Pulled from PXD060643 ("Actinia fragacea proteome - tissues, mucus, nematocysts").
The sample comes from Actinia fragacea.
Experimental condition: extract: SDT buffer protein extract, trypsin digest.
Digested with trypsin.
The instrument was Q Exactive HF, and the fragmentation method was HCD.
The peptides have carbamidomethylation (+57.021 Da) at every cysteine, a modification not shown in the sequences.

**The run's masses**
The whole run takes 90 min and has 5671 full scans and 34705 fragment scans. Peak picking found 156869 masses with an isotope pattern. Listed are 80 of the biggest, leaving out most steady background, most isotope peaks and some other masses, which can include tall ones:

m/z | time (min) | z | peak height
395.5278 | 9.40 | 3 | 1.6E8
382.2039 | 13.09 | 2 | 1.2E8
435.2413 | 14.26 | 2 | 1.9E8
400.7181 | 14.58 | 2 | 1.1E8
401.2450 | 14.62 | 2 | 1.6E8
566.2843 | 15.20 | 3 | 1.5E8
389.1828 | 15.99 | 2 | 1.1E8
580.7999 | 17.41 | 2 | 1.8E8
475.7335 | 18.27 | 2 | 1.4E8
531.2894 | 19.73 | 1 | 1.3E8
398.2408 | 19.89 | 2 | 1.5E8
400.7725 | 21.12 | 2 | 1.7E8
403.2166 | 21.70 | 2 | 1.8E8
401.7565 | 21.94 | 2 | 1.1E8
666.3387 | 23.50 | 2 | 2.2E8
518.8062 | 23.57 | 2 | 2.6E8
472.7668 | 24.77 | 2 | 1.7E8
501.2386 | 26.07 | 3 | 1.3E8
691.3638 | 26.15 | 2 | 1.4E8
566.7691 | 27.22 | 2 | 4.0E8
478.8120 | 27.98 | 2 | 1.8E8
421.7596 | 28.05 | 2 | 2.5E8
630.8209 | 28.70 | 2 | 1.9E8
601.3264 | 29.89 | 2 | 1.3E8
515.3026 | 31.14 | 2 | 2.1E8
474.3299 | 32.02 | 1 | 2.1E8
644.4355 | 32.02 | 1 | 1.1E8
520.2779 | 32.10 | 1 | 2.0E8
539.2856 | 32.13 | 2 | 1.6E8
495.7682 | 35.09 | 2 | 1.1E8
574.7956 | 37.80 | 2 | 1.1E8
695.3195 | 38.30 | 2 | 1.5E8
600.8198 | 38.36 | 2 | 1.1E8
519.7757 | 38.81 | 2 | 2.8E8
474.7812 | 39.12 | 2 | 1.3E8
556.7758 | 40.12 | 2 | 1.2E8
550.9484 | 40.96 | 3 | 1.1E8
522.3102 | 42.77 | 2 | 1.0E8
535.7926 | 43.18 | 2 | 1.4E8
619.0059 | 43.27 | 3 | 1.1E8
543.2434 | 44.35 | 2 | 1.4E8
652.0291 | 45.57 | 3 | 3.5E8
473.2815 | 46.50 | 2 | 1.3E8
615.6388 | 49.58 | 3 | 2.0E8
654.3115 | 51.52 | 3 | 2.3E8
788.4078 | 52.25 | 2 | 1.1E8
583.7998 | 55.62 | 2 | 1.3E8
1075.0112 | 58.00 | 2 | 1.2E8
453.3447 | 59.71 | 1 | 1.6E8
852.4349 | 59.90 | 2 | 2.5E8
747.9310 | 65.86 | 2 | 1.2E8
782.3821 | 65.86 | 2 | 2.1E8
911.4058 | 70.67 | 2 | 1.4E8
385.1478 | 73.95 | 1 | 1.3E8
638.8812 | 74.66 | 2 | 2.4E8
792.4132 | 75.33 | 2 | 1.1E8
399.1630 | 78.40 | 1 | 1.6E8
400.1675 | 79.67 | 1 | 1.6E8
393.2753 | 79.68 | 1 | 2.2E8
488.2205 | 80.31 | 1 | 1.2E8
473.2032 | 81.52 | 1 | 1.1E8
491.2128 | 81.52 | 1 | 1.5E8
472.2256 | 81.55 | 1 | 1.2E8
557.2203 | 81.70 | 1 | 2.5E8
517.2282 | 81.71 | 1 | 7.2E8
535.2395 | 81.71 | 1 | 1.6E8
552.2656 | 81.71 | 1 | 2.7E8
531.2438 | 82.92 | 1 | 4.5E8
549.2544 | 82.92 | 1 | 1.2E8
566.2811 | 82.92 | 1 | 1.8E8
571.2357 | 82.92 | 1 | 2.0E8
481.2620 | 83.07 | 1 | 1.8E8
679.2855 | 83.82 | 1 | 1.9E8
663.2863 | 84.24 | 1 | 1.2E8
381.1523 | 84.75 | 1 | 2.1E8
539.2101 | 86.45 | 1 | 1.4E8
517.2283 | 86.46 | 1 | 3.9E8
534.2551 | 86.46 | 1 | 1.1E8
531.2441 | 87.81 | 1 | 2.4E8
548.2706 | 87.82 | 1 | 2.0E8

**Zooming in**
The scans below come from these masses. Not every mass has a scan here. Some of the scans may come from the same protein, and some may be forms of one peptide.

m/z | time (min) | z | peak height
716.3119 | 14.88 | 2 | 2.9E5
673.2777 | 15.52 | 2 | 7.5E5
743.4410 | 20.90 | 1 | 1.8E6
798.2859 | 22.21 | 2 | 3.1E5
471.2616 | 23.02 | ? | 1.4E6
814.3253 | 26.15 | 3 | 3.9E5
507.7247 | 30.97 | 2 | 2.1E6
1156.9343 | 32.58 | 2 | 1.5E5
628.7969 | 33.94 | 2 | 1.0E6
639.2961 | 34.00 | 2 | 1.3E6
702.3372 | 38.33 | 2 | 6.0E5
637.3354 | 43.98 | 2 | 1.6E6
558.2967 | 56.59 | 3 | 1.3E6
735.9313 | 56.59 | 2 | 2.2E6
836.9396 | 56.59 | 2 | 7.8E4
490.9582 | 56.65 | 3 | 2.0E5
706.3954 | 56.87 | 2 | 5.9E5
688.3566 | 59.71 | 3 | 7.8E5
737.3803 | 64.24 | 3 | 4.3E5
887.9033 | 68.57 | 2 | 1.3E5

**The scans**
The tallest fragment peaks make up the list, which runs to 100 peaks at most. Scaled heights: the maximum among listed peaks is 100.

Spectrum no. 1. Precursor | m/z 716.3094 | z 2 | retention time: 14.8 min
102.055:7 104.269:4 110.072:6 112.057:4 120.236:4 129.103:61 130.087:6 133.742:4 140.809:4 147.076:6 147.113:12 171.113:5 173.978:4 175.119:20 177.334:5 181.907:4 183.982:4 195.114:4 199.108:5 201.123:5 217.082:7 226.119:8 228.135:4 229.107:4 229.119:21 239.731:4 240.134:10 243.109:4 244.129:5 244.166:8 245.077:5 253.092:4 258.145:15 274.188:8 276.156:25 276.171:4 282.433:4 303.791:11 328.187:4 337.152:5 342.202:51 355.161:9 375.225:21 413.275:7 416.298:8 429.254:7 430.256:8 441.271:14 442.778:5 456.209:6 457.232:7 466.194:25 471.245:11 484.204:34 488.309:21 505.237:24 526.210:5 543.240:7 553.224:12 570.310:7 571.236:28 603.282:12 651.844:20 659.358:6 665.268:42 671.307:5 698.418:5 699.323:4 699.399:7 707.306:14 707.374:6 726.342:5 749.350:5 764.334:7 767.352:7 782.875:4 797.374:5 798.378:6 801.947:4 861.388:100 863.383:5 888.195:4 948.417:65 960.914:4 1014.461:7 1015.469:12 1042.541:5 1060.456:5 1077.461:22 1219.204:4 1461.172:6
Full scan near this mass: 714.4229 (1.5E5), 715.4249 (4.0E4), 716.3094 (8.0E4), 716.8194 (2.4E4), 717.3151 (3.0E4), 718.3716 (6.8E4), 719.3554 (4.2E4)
Proposed peptide: (pyro)-QDKESPVCGGSER (prob. 0.90)
Source protein: Integrin beta (LOC116295643, A0A6P8I3A9, Actinia tenebrosa)
Peak identities: {"y1": 175.12, "y5": 505.24, "y6": 665.27, "y7": 764.33, "y8": 861.39, "y9": 948.42, "y10": 1077.46, "y11²⁺": 603.28, "b3": 355.16, "b4": 484.20, "b5": 571.24, "b7": 767.35, "b3-H2O": 337.15, "b4-H2O": 466.19, "b5-H2O": 553.22, "b7-H2O": 749.35, "a4": 456.21, "a5": 543.24, "parent-H2O²⁺": 707.31, "internal-ES": 217.08, "internal-KE-H2O": 240.13, "internal-DK": 244.13, "internal-KE": 258.15, "immonium E": 102.06}

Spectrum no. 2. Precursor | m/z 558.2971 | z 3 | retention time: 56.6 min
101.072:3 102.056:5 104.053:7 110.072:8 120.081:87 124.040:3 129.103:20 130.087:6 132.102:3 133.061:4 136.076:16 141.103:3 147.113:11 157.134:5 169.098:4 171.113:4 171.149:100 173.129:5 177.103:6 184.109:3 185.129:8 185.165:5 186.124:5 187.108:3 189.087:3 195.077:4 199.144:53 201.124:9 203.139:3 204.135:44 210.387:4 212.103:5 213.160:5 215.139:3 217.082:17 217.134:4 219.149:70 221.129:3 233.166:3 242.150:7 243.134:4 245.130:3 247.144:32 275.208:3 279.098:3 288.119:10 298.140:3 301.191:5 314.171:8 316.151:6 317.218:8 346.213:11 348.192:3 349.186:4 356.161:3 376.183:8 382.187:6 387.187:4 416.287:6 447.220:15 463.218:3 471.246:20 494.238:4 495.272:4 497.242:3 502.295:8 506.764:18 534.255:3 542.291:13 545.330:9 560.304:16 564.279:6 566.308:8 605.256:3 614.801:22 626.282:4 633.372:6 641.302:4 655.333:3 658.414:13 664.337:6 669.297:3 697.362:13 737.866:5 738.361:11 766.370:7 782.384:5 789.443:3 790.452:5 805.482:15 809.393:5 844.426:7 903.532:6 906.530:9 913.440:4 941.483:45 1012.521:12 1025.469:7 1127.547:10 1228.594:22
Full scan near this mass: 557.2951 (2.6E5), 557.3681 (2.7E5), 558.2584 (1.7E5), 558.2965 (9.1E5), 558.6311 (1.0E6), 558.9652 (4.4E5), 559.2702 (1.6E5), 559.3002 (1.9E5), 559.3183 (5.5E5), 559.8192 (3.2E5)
Proposed peptide: VVFVTDAPFHLAGDGK (prob. 0.99)
Source protein: Integrin beta (LOC116295643, A0A6P8I3A9, Actinia tenebrosa)
Peak identities: {"y1": 147.11, "y2": 204.14, "y4": 376.18, "y5": 447.22, "y6": 560.30, "y7": 697.36, "y7²⁺": 349.19, "y8": 844.43, "y9": 941.48, "y9²⁺": 471.25, "y10": 1012.52, "y10²⁺": 506.76, "y11": 1127.55, "y11²⁺": 564.28, "y12": 1228.59, "y12²⁺": 614.80, "y13²⁺": 664.34, "y14²⁺": 737.87, "b2": 199.14, "b3": 346.21, "y1-H2O": 129.10, "y1-NH3": 130.09, "y2-H2O": 186.12, "y2-NH3": 187.11, "y6-H2O": 542.29, "y13-H2O²⁺": 655.33, "a2": 171.15, "internal-AP-CO": 141.10, "internal-LA-CO": 157.13, "internal-AP": 169.10, "internal-VT-CO": 173.13, "internal-LA": 185.13, "internal-TD-CO": 189.09, "internal-VT": 201.12, "internal-TD": 217.08, "internal-PF-CO": 217.13, "internal-VF-CO": 219.15, "internal-LAG": 242.15, "internal-PF": 245.13, "internal-VF": 247.14, "internal-TDA": 288.12, "internal-VTD-H2O": 298.14, "internal-VTD": 316.15, "internal-FVT": 348.19, "internal-PFH": 382.19, "internal-VTDA": 387.19, "internal-FVTD": 463.22, "internal-PFHL": 495.27, "internal-PFHLA": 566.31, "immonium H": 110.07, "immonium F": 120.08}

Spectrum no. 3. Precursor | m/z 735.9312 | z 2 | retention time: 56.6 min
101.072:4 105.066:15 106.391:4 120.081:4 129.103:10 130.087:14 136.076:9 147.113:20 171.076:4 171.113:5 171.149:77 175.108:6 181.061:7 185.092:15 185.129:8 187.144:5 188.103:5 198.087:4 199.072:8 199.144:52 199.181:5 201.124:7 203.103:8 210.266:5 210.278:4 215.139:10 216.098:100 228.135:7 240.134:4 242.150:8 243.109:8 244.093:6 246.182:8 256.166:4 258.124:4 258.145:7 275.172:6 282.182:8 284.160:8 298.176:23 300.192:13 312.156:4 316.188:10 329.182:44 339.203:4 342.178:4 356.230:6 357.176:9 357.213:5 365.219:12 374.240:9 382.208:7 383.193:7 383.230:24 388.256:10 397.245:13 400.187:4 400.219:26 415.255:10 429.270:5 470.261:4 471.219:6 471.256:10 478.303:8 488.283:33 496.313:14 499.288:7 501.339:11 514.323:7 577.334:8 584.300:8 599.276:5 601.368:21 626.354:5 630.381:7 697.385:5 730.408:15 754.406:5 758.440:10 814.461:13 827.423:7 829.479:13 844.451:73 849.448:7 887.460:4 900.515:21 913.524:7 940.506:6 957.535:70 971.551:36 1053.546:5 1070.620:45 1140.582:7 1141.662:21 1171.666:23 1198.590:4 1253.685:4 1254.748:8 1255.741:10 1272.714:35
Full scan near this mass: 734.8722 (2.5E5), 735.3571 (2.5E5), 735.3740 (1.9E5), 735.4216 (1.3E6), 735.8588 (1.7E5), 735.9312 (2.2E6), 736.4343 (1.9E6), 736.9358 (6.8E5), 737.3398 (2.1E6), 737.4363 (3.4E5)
Proposed peptide: VVTTLINELNQVK (prob. 0.99)
Source protein: Collagen alpha-1(XXV) chain-like (LOC116295827, A0A6P8HW93, Actinia tenebrosa)
Peak identities: {"y1": 147.11, "y2": 246.18, "y3": 374.24, "y4": 488.28, "y5": 601.37, "y6": 730.41, "y7": 844.45, "y8": 957.54, "y9": 1070.62, "y10": 1171.67, "y11": 1272.71, "b2": 199.14, "b3": 300.19, "b5": 514.32, "y1-H2O": 129.10, "y1-NH3": 130.09, "y3-H2O": 356.23, "y3-NH3": 357.21, "y4-NH3": 471.26, "y7-NH3": 827.42, "y8-NH3": 940.51, "y10-H2O²⁺": 577.33, "b3-H2O": 282.18, "b4-H2O": 383.23, "b5-H2O": 496.31, "a2": 171.15, "internal-TT-CO": 175.11, "internal-TT-H2O": 185.09, "internal-TL-CO": 187.14, "internal-VT": 201.12, "internal-TT": 203.10, "internal-TL": 215.14, "internal-NE-CO": 216.10, "internal-IN": 228.14, "internal-NQ": 243.11, "internal-NE": 244.09, "internal-TTL-H2O": 298.18, "internal-TTL": 316.19, "internal-NQV": 342.18, "internal-INE": 357.18, "internal-VTTL": 415.26, "internal-TTLI": 429.27, "internal-LINE": 470.26, "internal-NELN": 471.22, "immonium Q": 101.07}

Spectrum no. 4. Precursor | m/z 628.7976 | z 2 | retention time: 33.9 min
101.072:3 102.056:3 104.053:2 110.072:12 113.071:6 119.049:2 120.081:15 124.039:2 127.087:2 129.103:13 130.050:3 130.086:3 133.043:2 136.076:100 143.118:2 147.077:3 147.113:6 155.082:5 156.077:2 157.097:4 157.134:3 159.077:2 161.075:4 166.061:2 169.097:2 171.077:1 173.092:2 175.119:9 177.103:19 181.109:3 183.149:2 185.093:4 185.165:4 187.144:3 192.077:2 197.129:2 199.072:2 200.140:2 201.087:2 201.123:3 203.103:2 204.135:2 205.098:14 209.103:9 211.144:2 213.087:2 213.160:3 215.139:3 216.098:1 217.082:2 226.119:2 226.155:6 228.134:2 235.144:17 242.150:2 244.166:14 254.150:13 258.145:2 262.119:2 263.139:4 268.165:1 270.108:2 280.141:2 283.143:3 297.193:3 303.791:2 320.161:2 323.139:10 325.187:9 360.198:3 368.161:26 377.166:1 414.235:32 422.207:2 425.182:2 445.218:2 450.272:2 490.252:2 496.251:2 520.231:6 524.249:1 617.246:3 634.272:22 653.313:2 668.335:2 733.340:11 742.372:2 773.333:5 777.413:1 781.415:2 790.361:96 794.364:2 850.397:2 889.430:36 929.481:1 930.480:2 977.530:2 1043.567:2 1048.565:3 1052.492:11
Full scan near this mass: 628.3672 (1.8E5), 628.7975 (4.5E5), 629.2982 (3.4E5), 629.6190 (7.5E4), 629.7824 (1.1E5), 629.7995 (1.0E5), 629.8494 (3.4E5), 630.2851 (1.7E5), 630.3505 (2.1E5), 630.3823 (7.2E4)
Proposed peptide: GFYVGVNCGQR (prob. 0.99)
Source protein: Integrin beta (LOC116295643, A0A6P8I3A9, Actinia tenebrosa)
Peak identities: {"y1": 175.12, "y3": 360.20, "y4": 520.23, "y5": 634.27, "y6": 733.34, "y7": 790.36, "y8": 889.43, "y8²⁺": 445.22, "y9": 1052.49, "b2": 205.10, "b3": 368.16, "b5": 524.25, "y5-NH3": 617.25, "y7-NH3": 773.33, "a2": 177.10, "a5": 496.25, "internal-VG-CO": 129.10, "internal-VG": 157.10, "internal-YV-CO": 235.14, "internal-YV": 263.14, "internal-YVG": 320.16, "immonium Q": 101.07, "immonium F": 120.08, "immonium C(cam)": 133.04, "immonium Y": 136.08}

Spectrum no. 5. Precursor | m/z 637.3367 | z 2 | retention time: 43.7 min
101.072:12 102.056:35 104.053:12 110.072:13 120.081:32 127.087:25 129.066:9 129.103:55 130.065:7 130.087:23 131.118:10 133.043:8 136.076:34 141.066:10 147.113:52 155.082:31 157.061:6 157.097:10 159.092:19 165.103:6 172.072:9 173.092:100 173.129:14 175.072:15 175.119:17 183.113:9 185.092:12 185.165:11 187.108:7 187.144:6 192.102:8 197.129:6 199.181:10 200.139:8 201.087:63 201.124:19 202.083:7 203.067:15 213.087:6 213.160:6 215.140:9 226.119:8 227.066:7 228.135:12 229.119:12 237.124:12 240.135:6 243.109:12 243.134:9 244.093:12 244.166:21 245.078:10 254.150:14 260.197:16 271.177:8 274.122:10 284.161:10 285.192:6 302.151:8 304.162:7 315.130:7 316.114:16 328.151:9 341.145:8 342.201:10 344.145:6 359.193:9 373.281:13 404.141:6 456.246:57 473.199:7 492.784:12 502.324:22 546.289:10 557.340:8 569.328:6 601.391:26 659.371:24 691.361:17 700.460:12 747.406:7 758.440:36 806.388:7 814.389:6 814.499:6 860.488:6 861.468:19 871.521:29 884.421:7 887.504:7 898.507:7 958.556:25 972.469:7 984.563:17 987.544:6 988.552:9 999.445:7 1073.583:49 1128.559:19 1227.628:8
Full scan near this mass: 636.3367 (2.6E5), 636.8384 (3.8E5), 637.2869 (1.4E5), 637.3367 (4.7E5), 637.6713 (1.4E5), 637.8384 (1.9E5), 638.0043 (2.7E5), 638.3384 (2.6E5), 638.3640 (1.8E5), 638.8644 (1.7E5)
Proposed peptide: AEDSGNVVELIK (prob. 0.99)
Source protein: Integrin beta (LOC116295643, A0A6P8I3A9, Actinia tenebrosa)
Peak identities: {"y1": 147.11, "y2": 260.20, "y3": 373.28, "y4": 502.32, "y5": 601.39, "y6": 700.46, "y7": 814.50, "y8": 871.52, "y9": 958.56, "y10": 1073.58, "b2": 201.09, "b3": 316.11, "y1-H2O": 129.10, "y1-NH3": 130.09, "a2": 173.09, "internal-VEL": 342.20, "immonium E": 102.06}

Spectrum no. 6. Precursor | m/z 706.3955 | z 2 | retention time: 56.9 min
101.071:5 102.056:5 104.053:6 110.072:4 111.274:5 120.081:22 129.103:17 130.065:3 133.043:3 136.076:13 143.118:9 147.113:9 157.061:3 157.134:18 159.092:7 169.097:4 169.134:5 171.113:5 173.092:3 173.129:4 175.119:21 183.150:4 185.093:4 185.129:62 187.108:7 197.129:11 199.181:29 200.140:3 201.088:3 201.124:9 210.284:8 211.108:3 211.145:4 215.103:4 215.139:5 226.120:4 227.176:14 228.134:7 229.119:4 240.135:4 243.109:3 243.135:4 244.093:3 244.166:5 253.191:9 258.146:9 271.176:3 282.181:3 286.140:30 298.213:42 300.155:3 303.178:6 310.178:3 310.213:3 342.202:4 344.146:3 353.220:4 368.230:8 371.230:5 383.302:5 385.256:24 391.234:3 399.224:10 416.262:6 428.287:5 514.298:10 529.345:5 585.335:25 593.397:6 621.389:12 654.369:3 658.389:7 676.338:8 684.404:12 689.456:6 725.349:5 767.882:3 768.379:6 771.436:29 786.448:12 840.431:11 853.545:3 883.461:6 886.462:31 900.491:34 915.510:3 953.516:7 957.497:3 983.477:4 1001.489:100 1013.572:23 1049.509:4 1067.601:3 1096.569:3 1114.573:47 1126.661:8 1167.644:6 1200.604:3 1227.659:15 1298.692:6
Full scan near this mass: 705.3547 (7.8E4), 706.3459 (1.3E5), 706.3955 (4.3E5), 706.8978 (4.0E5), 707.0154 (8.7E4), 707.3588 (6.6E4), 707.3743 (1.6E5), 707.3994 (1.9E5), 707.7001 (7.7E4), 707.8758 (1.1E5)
Proposed peptide: GDILLNQELLQR (prob. 0.90)
Source protein: Metalloendopeptidase (LOC116305174, A0A6P8IUE1, Actinia tenebrosa)
Peak identities: {"y1": 175.12, "y2": 303.18, "y3": 416.26, "y4": 529.35, "y5": 658.39, "y6": 786.45, "y7": 900.49, "y8": 1013.57, "y9": 1126.66, "b3": 286.14, "b4": 399.22, "b8": 883.46, "a3": 258.15, "a4": 371.23, "immonium Q": 101.07, "immonium E": 102.06}

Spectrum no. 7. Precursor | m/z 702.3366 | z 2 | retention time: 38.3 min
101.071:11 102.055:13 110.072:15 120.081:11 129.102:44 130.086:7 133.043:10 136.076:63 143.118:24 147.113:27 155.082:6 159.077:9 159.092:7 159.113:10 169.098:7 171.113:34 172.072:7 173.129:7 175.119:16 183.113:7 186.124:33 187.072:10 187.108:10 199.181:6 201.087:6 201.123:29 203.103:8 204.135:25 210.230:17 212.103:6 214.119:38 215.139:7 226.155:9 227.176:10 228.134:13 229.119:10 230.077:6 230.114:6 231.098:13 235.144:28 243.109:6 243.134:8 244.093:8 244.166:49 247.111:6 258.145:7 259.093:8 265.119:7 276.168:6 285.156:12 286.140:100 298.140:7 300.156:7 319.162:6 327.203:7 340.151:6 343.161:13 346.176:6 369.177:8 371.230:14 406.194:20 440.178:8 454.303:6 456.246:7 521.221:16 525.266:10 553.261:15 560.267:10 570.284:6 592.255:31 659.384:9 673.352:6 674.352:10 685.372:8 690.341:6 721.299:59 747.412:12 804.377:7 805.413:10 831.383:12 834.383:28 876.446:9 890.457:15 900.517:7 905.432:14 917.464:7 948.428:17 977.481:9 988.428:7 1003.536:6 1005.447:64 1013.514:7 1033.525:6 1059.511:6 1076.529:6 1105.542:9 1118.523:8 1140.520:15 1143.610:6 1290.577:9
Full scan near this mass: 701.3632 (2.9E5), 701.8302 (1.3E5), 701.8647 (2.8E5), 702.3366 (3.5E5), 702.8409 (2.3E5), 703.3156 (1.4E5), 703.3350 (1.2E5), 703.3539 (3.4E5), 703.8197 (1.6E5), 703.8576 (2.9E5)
Proposed peptide: LGDLGNIEADSDGK (prob. 0.99)
Source protein: Superoxide dismutase [Cu-Zn] (LOC116305290, A0A6P8IZ04, Actinia tenebrosa)
Peak identities: {"y1": 147.11, "y2": 204.14, "y3": 319.16, "y4": 406.19, "y5": 521.22, "y6": 592.26, "y7": 721.30, "y8": 834.38, "y9": 948.43, "y10": 1005.45, "y11": 1118.52, "y13": 1290.58, "b2": 171.11, "b3": 286.14, "b5": 456.25, "b6": 570.28, "y1-H2O": 129.10, "y1-NH3": 130.09, "y2-H2O": 186.12, "y2-NH3": 187.11, "y10-NH3": 988.43, "b6-NH3": 553.26, "a2": 143.12, "a3": 258.15, "internal-LGN": 285.16, "internal-GDLG": 343.16, "immonium E": 102.06}

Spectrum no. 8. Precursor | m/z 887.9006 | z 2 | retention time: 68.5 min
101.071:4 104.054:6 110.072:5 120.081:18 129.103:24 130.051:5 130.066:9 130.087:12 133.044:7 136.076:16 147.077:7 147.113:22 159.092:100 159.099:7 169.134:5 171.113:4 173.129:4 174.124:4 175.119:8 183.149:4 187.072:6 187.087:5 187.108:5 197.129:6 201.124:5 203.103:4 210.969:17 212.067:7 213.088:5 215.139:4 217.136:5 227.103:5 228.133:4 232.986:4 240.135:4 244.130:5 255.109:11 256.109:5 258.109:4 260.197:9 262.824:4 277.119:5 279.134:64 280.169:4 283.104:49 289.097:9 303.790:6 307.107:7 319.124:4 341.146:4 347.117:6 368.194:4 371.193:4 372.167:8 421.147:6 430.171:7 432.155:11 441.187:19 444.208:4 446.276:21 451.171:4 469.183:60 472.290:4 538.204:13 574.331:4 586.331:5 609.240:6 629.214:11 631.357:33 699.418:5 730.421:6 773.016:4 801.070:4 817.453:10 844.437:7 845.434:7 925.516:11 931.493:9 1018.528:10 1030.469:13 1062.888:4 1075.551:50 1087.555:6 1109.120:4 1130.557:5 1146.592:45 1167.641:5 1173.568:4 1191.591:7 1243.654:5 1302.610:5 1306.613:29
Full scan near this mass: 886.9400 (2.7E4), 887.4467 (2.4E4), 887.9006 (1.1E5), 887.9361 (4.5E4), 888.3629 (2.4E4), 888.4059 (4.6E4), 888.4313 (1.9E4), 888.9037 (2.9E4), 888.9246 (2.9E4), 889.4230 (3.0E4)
Proposed peptide: GN(-nh3)GAWCAGSNSVGQWIK (prob. 0.70)
Source protein: Metalloendopeptidase (LOC116305174, A0A6P8IUE1, Actinia tenebrosa), if the peptide is right
Peak identities: {"y1": 147.11, "y2": 260.20, "y3": 446.28, "y4": 574.33, "y5": 631.36, "y6": 730.42, "y7": 817.45, "y8": 931.49, "y9": 1018.53, "y10": 1075.55, "y11": 1146.59, "y12": 1306.61, "b3": 212.07, "b4": 283.10, "b5": 469.18, "b6": 629.21, "y1-H2O": 129.10, "y1-NH3": 130.09, "b5-H2O": 451.17, "a4": 255.11, "a5": 441.19, "internal-SV": 187.11, "internal-SVG": 244.13, "internal-CAG": 289.10, "internal-WC-CO": 319.12, "internal-WC": 347.12, "internal-GQW": 372.17, "immonium Q": 101.07, "immonium C(cam)": 133.04, "immonium W": 159.09}

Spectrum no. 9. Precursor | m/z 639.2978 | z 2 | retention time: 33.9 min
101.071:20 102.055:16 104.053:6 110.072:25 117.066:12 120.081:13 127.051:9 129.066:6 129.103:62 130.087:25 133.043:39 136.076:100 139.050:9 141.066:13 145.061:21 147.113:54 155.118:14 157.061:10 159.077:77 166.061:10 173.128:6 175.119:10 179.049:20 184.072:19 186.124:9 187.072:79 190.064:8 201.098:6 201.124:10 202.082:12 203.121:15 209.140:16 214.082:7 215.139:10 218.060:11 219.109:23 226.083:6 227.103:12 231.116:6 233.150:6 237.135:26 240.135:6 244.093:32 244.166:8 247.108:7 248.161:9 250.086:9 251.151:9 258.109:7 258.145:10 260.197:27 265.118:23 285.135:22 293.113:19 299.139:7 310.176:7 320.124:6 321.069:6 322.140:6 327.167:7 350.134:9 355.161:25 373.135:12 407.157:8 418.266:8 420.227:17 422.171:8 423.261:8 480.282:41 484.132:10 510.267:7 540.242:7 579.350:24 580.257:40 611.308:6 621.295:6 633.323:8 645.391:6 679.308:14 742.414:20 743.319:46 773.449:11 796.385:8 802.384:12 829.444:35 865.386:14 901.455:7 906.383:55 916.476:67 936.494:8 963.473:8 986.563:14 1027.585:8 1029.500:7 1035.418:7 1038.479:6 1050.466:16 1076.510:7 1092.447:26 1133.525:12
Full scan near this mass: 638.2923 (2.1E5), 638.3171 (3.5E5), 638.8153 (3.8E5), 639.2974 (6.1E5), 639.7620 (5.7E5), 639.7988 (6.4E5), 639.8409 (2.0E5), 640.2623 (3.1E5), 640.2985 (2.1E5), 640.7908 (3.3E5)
Proposed peptide: GSGCSSYVGYLK (prob. 0.99)
Source protein: Metalloendopeptidase (LOC116305174, A0A6P8IUE1, Actinia tenebrosa)
Peak identities: {"y1": 147.11, "y2": 260.20, "y3": 423.26, "y4": 480.28, "y5": 579.35, "y6": 742.41, "y7": 829.44, "y8": 916.48, "y9": 1076.51, "y10": 1133.53, "b2": 145.06, "b3": 202.08, "y1-H2O": 129.10, "y1-NH3": 130.09, "b2-H2O": 127.05, "b3-H2O": 184.07, "a2": 117.07, "immonium C(cam)": 133.04, "immonium Y": 136.08}

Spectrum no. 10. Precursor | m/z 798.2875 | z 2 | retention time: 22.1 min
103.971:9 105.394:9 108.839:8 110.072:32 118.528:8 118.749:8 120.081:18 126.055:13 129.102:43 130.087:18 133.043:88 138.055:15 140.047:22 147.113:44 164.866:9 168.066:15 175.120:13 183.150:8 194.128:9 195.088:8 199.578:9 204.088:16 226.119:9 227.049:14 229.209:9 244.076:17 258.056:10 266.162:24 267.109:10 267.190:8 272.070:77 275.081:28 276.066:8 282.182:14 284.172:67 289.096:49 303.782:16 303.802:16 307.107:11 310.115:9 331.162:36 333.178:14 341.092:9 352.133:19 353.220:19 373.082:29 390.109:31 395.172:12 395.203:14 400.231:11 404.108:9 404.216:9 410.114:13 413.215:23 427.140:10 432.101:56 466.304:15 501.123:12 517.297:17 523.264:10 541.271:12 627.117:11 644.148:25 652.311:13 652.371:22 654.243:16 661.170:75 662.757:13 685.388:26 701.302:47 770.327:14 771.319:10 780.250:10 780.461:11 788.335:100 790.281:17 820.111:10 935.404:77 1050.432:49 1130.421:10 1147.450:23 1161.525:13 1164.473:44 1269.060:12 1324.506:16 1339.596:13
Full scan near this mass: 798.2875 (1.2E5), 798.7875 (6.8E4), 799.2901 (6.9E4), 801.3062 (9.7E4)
Proposed peptide: CQ(-nh3)CNDFSCQEHK (prob. 0.80); alternatively CQCN(-nh3)DFSCQEHK (prob. 0.05)
The site of the modification is ambiguous.
Source protein: Integrin beta (LOC116295643, A0A6P8I3A9, Actinia tenebrosa)
Peak identities, taking the likeliest candidate: {"y1": 147.11, "y2": 284.17, "y3": 413.22, "y4": 541.27, "y5": 701.30, "y6": 788.34, "y7": 935.40, "y8": 1050.43, "y9": 1164.47, "y10": 1324.51, "y10²⁺": 662.76, "b2": 272.07, "b3": 432.10, "b5": 661.17, "y1-H2O": 129.10, "y1-NH3": 130.09, "y2-H2O": 266.16, "y3-H2O": 395.20, "y4-H2O": 523.26, "y6-H2O": 770.33, "y9-NH3": 1147.45, "y10-NH3²⁺": 654.24, "b5-NH3": 644.15, "a1": 133.04, "a2": 244.08, "a3": 404.11, "internal-EH": 267.11, "internal-CN": 275.08, "internal-CQ": 289.10, "internal-CND": 390.11, "immonium H": 110.07, "immonium F": 120.08}

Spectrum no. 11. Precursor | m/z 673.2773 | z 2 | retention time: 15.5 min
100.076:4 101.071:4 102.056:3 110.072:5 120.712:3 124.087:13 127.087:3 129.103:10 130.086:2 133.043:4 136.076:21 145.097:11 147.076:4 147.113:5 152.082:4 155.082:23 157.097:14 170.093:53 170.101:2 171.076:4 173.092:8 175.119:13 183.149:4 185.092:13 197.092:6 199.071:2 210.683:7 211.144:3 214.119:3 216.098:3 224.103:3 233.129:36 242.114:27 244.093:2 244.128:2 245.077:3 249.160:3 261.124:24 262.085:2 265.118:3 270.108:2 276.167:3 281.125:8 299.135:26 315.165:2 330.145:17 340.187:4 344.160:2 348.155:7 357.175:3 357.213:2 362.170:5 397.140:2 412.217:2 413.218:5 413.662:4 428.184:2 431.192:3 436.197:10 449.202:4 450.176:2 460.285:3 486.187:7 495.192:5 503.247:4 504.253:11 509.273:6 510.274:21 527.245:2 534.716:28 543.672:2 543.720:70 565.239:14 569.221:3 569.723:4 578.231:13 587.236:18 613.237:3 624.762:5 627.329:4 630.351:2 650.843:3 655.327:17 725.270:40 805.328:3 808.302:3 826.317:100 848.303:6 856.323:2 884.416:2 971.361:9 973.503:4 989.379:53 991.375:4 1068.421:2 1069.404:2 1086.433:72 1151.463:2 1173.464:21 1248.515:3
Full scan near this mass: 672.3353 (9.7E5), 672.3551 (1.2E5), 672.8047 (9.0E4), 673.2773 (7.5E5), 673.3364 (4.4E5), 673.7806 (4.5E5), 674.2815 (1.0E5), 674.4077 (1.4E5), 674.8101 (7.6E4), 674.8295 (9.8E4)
Proposed peptide: ATSPYTCECTR (prob. 0.99)
Source protein: Collagen alpha-1(XXV) chain-like (LOC116295827, A0A6P8HW93, Actinia tenebrosa)
Peak identities: {"y1": 175.12, "y2": 276.17, "y3": 436.20, "y4": 565.24, "y5": 725.27, "y6": 826.32, "y6²⁺": 413.66, "y7": 989.38, "y7²⁺": 495.19, "y8": 1086.43, "y8²⁺": 543.72, "y9": 1173.46, "y9²⁺": 587.24, "b2": 173.09, "b4": 357.18, "y6-H2O": 808.30, "y7-H2O": 971.36, "y7-H2O²⁺": 486.19, "y8-H2O": 1068.42, "y8-NH3": 1069.40, "y8-H2O²⁺": 534.72, "y9-H2O²⁺": 578.23, "b2-H2O": 155.08, "b3-H2O": 242.11, "a2": 145.10, "internal-SP-CO": 157.10, "internal-SP": 185.09, "internal-PY-CO": 233.13, "internal-PY": 261.12, "internal-TC": 262.09, "internal-YT": 265.12, "internal-SPY-H2O": 330.15, "internal-PYT-H2O": 344.16, "internal-SPY": 348.16, "internal-PYT": 362.17, "internal-TSPY": 449.20, "immonium E": 102.06, "immonium C(cam)": 133.04, "immonium Y": 136.08}

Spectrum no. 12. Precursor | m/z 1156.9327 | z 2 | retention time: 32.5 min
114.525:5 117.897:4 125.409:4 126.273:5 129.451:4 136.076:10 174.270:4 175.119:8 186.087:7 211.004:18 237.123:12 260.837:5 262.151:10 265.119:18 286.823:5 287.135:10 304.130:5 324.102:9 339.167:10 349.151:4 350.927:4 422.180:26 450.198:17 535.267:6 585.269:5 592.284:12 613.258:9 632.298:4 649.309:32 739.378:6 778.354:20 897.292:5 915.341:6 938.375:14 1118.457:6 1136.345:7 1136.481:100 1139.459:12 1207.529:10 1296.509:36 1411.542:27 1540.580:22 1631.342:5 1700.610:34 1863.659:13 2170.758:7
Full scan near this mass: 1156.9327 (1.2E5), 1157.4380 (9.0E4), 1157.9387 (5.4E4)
Proposed peptide: YTGQYCEDCPTCEGGICSR (prob. 0.90)
Source protein: Integrin beta (LOC116295643, A0A6P8I3A9, Actinia tenebrosa)
Peak identities: {"y1": 175.12, "y2": 262.15, "y3": 422.18, "y4": 535.27, "y5": 592.28, "y6": 649.31, "y7": 778.35, "y8": 938.38, "y10": 1136.48, "y11": 1296.51, "y12": 1411.54, "y13": 1540.58, "y14": 1700.61, "y15": 1863.66, "b2": 265.12, "b4": 450.20, "b5": 613.26, "y10-H2O": 1118.46, "b3-H2O": 304.13, "a2": 237.12, "a5": 585.27, "internal-GQ": 186.09, "internal-TGQ": 287.14, "internal-YC": 324.10, "internal-GQY": 349.15, "immonium Y": 136.08}

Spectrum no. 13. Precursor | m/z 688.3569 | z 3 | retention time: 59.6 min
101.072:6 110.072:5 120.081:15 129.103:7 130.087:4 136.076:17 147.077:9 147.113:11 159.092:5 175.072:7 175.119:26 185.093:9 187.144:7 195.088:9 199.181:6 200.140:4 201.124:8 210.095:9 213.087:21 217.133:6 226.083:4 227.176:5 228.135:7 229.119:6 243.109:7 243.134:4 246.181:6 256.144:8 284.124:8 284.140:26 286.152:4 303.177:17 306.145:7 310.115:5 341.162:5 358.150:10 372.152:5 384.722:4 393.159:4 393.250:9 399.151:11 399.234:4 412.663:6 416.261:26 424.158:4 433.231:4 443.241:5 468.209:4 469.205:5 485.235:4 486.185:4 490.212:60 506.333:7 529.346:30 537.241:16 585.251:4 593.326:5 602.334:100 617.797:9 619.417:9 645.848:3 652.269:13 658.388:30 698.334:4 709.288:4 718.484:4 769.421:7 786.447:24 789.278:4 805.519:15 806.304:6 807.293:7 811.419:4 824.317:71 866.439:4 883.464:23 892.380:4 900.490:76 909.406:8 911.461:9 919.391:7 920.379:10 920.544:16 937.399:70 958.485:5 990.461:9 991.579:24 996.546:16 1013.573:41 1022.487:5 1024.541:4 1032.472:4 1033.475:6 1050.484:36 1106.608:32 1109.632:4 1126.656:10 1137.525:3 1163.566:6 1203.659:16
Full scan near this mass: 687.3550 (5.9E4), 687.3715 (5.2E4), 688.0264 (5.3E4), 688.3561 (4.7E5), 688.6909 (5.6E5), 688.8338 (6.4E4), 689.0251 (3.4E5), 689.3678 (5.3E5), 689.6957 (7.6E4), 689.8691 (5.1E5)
Against scan 6, this peptide measures about 651.27 Da heavier. Shared peaks include scan 6's y2, y3, y4, y5, y6, y7, y8 and y9. Moved by the same mass: scan 6's b3 to 937.40 (b9 here), b4 to 1050.48 (b10 here).
Proposed peptide: GHDNLDGDILLNQELLQR (prob. 0.99)
Source protein: Metalloendopeptidase (LOC116305174, A0A6P8IUE1, Actinia tenebrosa)
Peak identities: {"y1": 175.12, "y2": 303.18, "y3": 416.26, "y4": 529.35, "y5": 658.39, "y6": 786.45, "y7": 900.49, "y8": 1013.57, "y9": 1126.66, "b2": 195.09, "b3": 310.12, "b4": 424.16, "b5": 537.24, "b6": 652.27, "b7": 709.29, "b8": 824.32, "b8²⁺": 412.66, "b9": 937.40, "b9²⁺": 469.21, "b10": 1050.48, "b11": 1163.57, "y2-NH3": 286.15, "y3-NH3": 399.23, "y6-NH3": 769.42, "y6-H2O²⁺": 384.72, "y7-NH3": 883.46, "y8-NH3": 996.55, "y9-NH3": 1109.63, "b8-H2O": 806.30, "b8-NH3": 807.29, "b9-H2O": 919.39, "b9-NH3": 920.38, "b10-H2O": 1032.47, "a9": 909.41, "a10": 1022.49, "internal-IL-CO": 199.18, "internal-NL-CO": 200.14, "internal-LD-CO": 201.12, "internal-IL": 227.18, "internal-NL": 228.14, "internal-LD": 229.12, "internal-NQ": 243.11, "internal-EL": 243.13, "internal-NQE": 372.15, "internal-LNQE": 485.24, "immonium Q": 101.07, "immonium H": 110.07}

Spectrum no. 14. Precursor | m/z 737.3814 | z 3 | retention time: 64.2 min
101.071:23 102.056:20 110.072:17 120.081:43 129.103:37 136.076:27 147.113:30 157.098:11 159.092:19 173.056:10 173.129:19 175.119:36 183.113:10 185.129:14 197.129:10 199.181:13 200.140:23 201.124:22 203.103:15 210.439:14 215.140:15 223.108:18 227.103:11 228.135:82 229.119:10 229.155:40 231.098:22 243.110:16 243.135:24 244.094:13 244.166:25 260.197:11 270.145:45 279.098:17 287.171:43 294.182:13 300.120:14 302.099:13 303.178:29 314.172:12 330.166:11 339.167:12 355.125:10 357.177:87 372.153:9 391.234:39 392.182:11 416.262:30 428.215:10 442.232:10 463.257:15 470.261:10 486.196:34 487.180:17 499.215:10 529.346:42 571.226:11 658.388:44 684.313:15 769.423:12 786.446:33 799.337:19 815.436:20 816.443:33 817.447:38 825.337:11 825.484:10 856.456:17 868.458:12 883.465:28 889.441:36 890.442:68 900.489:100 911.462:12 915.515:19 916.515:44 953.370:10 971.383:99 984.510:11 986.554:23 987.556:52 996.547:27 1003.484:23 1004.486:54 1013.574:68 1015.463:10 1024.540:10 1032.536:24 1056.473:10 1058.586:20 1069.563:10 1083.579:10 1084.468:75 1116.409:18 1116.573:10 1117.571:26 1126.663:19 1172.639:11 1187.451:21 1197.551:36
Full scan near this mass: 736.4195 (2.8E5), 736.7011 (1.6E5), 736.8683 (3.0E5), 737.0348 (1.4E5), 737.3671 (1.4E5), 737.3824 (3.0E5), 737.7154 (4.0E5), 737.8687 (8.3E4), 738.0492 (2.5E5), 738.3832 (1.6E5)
Compared with scan 13, this peptide measures about 147.07 Da heavier. Shared peaks include scan 13's y2, y3, y4, y5, y6, y7, y8 and y9. Shifted by that mass, divided by the ion's charge: scan 13's b4 to 571.23 (b5 here), b5 to 684.31 (b6 here), b6 to 799.34 (b7 here), b8 to 971.38 (b9 here), b8²⁺ to 486.20 (b9²⁺ here).
Proposed peptide: FGHDNLDGDILLNQELLQR (prob. 0.99)
Source protein: Metalloendopeptidase (LOC116305174, A0A6P8IUE1, Actinia tenebrosa)
Peak identities: {"y1": 175.12, "y2": 303.18, "y3": 416.26, "y4": 529.35, "y5": 658.39, "y6": 786.45, "y7": 900.49, "y8": 1013.57, "y9": 1126.66, "b5": 571.23, "b6": 684.31, "b7": 799.34, "b9": 971.38, "b9²⁺": 486.20, "b10": 1084.47, "b11": 1197.55, "y6-NH3": 769.42, "y7-NH3": 883.47, "y7-NH3²⁺": 442.23, "y8-NH3": 996.55, "b9-H2O": 953.37, "a10": 1056.47, "internal-NQE": 372.15, "immonium Q": 101.07, "immonium E": 102.06, "immonium H": 110.07, "immonium F": 120.08}

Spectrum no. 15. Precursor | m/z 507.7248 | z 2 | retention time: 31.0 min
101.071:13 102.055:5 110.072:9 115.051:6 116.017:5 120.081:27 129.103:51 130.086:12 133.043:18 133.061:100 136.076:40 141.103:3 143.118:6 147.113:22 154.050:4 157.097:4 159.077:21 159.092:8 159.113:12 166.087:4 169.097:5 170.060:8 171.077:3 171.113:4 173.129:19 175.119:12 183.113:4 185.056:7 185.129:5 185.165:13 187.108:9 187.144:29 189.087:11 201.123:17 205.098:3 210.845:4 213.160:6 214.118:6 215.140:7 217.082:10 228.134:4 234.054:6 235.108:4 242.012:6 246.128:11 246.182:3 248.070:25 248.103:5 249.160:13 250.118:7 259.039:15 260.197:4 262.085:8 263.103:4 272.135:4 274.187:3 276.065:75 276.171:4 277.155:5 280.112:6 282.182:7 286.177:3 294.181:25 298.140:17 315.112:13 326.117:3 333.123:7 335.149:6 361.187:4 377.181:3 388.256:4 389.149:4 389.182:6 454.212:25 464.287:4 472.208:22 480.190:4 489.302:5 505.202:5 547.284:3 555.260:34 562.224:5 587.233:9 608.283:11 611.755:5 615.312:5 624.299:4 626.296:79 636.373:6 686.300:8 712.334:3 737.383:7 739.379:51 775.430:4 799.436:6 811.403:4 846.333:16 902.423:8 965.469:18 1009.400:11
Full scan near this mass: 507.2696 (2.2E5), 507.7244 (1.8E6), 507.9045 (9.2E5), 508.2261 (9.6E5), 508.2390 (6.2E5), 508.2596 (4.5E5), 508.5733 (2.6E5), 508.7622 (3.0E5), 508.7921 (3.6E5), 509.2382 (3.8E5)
Proposed peptide: DCIACTKF (prob. 0.95)
Source protein: Integrin beta (LOC116295643, A0A6P8I3A9, Actinia tenebrosa)
Peak identities: {"y1": 166.09, "y2": 294.18, "y4": 555.26, "y5": 626.30, "y6": 739.38, "b2": 276.07, "b3": 389.15, "y2-H2O": 276.17, "y2-NH3": 277.16, "y5-H2O": 608.28, "y6-H2O²⁺": 361.19, "a2": 248.07, "internal-ACT-H2O": 315.11, "internal-ACT": 333.12, "immonium F": 120.08, "immonium C(cam)": 133.04}

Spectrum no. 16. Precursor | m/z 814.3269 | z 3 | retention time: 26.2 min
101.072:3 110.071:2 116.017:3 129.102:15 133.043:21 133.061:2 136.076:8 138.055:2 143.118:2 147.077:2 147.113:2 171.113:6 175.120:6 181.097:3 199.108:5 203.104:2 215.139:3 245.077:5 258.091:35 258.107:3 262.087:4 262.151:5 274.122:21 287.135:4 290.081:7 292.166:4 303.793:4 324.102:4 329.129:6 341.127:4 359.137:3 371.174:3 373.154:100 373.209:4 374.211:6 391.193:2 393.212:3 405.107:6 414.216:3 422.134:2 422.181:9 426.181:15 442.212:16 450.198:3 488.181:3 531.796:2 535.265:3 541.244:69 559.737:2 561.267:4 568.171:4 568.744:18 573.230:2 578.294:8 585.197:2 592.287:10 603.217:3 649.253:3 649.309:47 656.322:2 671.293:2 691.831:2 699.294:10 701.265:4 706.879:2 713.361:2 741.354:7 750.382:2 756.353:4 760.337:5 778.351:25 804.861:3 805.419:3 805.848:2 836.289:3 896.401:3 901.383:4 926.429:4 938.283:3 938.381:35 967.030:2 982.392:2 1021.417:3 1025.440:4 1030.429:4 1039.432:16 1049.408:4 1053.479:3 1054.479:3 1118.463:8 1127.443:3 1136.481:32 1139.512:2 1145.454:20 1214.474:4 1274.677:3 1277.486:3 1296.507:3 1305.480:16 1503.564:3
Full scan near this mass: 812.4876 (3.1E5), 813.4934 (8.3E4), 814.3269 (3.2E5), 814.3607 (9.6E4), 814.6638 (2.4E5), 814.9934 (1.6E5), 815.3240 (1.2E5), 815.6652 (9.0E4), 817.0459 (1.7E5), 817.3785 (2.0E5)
Against scan 12, this peptide measures about 128.11 Da heavier. The peaks in common include that scan's y3, y4, y5, y6, y7, y8, y10 and y11. Moved by the same mass: that scan's b4 to 578.29 (b5 here), b5 to 741.35 (b6 here).
Proposed peptide: KYTGQYCEDCPTCEGGICSR (prob. 0.99)
Source protein: Integrin beta (LOC116295643, A0A6P8I3A9, Actinia tenebrosa)
Peak identities: {"y1": 175.12, "y2": 262.15, "y3": 422.18, "y4": 535.27, "y5": 592.29, "y6": 649.31, "y7": 778.35, "y8": 938.38, "y9": 1039.43, "y10": 1136.48, "y10²⁺": 568.74, "y11": 1296.51, "b2": 292.17, "b3": 393.21, "b5": 578.29, "b6": 741.35, "b7": 901.38, "b8": 1030.43, "b9": 1145.45, "b9²⁺": 573.23, "b10": 1305.48, "y7-H2O": 760.34, "y9-H2O": 1021.42, "y10-H2O": 1118.46, "y10-H2O²⁺": 559.74, "b5-NH3": 561.27, "b9-H2O": 1127.44, "a6": 713.36, "a10": 1277.49, "internal-TGQ": 287.14, "internal-CPT-H2O": 341.13, "internal-CPT": 359.14, "internal-CED": 405.11, "internal-YTGQ": 450.20, "internal-PTCE": 488.18, "internal-YCED": 568.17, "immonium Q": 101.07, "immonium C(cam)": 133.04, "immonium Y": 136.08}

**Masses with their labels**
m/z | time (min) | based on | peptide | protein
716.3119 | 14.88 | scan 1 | (pyro)-QDKESPVCGGSER | Integrin beta (A0A6P8I3A9)
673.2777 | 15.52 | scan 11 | ATSPYTCECTR | Collagen alpha-1(XXV) chain-like (A0A6P8HW93)
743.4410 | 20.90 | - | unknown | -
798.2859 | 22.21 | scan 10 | CQ(-nh3)CNDFSCQEHK (site uncertain) | Integrin beta (A0A6P8I3A9)
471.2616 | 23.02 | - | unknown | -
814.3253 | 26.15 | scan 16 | KYTGQYCEDCPTCEGGICSR | Integrin beta (A0A6P8I3A9)
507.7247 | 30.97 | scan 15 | DCIACTKF | Integrin beta (A0A6P8I3A9)
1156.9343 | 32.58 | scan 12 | YTGQYCEDCPTCEGGICSR | Integrin beta (A0A6P8I3A9)
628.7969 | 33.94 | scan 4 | GFYVGVNCGQR | Integrin beta (A0A6P8I3A9)
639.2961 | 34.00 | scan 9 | GSGCSSYVGYLK | Metalloendopeptidase (A0A6P8IUE1)
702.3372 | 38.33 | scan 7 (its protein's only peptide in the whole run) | LGDLGNIEADSDGK | Superoxide dismutase [Cu-Zn] (A0A6P8IZ04) (rests on one peptide)
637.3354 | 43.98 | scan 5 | AEDSGNVVELIK | Integrin beta (A0A6P8I3A9)
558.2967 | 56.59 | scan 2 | VVFVTDAPFHLAGDGK | Integrin beta (A0A6P8I3A9)
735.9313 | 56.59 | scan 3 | VVTTLINELNQVK | Collagen alpha-1(XXV) chain-like (A0A6P8HW93)
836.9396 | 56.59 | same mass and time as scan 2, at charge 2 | VVFVTDAPFHLAGDGK | Integrin beta (A0A6P8I3A9)
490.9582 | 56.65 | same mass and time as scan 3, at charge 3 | VVTTLINELNQVK | Collagen alpha-1(XXV) chain-like (A0A6P8HW93)
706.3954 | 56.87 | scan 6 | GDILLNQELLQR | Metalloendopeptidase (A0A6P8IUE1)
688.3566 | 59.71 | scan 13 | GHDNLDGDILLNQELLQR | Metalloendopeptidase (A0A6P8IUE1)
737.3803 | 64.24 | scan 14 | FGHDNLDGDILLNQELLQR | Metalloendopeptidase (A0A6P8IUE1)
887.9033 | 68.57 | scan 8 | GN(-nh3)GAWCAGSNSVGQWIK (uncertain) | Metalloendopeptidase (A0A6P8IUE1), if the peptide is right

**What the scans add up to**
- Scans 1, 2, 4, 5, 10, 12, 15 and 16: 8 peptides of Integrin beta (LOC116295643, A0A6P8I3A9, Actinia tenebrosa). These scans cover residues 253-268, 343-354, 532-543, 564-574, 585-597, 610-629 and 632-639 of its 784 residues.
- Scans 3 and 11: 2 peptides of Collagen alpha-1(XXV) chain-like (LOC116295827, A0A6P8HW93, Actinia tenebrosa). These scans cover residues 171-183 and 309-319 of its 385 residues.
- Scans 6, 9, 13 and 14: 4 peptides of Metalloendopeptidase (LOC116305174, A0A6P8IUE1, Actinia tenebrosa). These scans cover residues 39-57 and 134-145 of its 426 residues. Scan 8 may belong here too.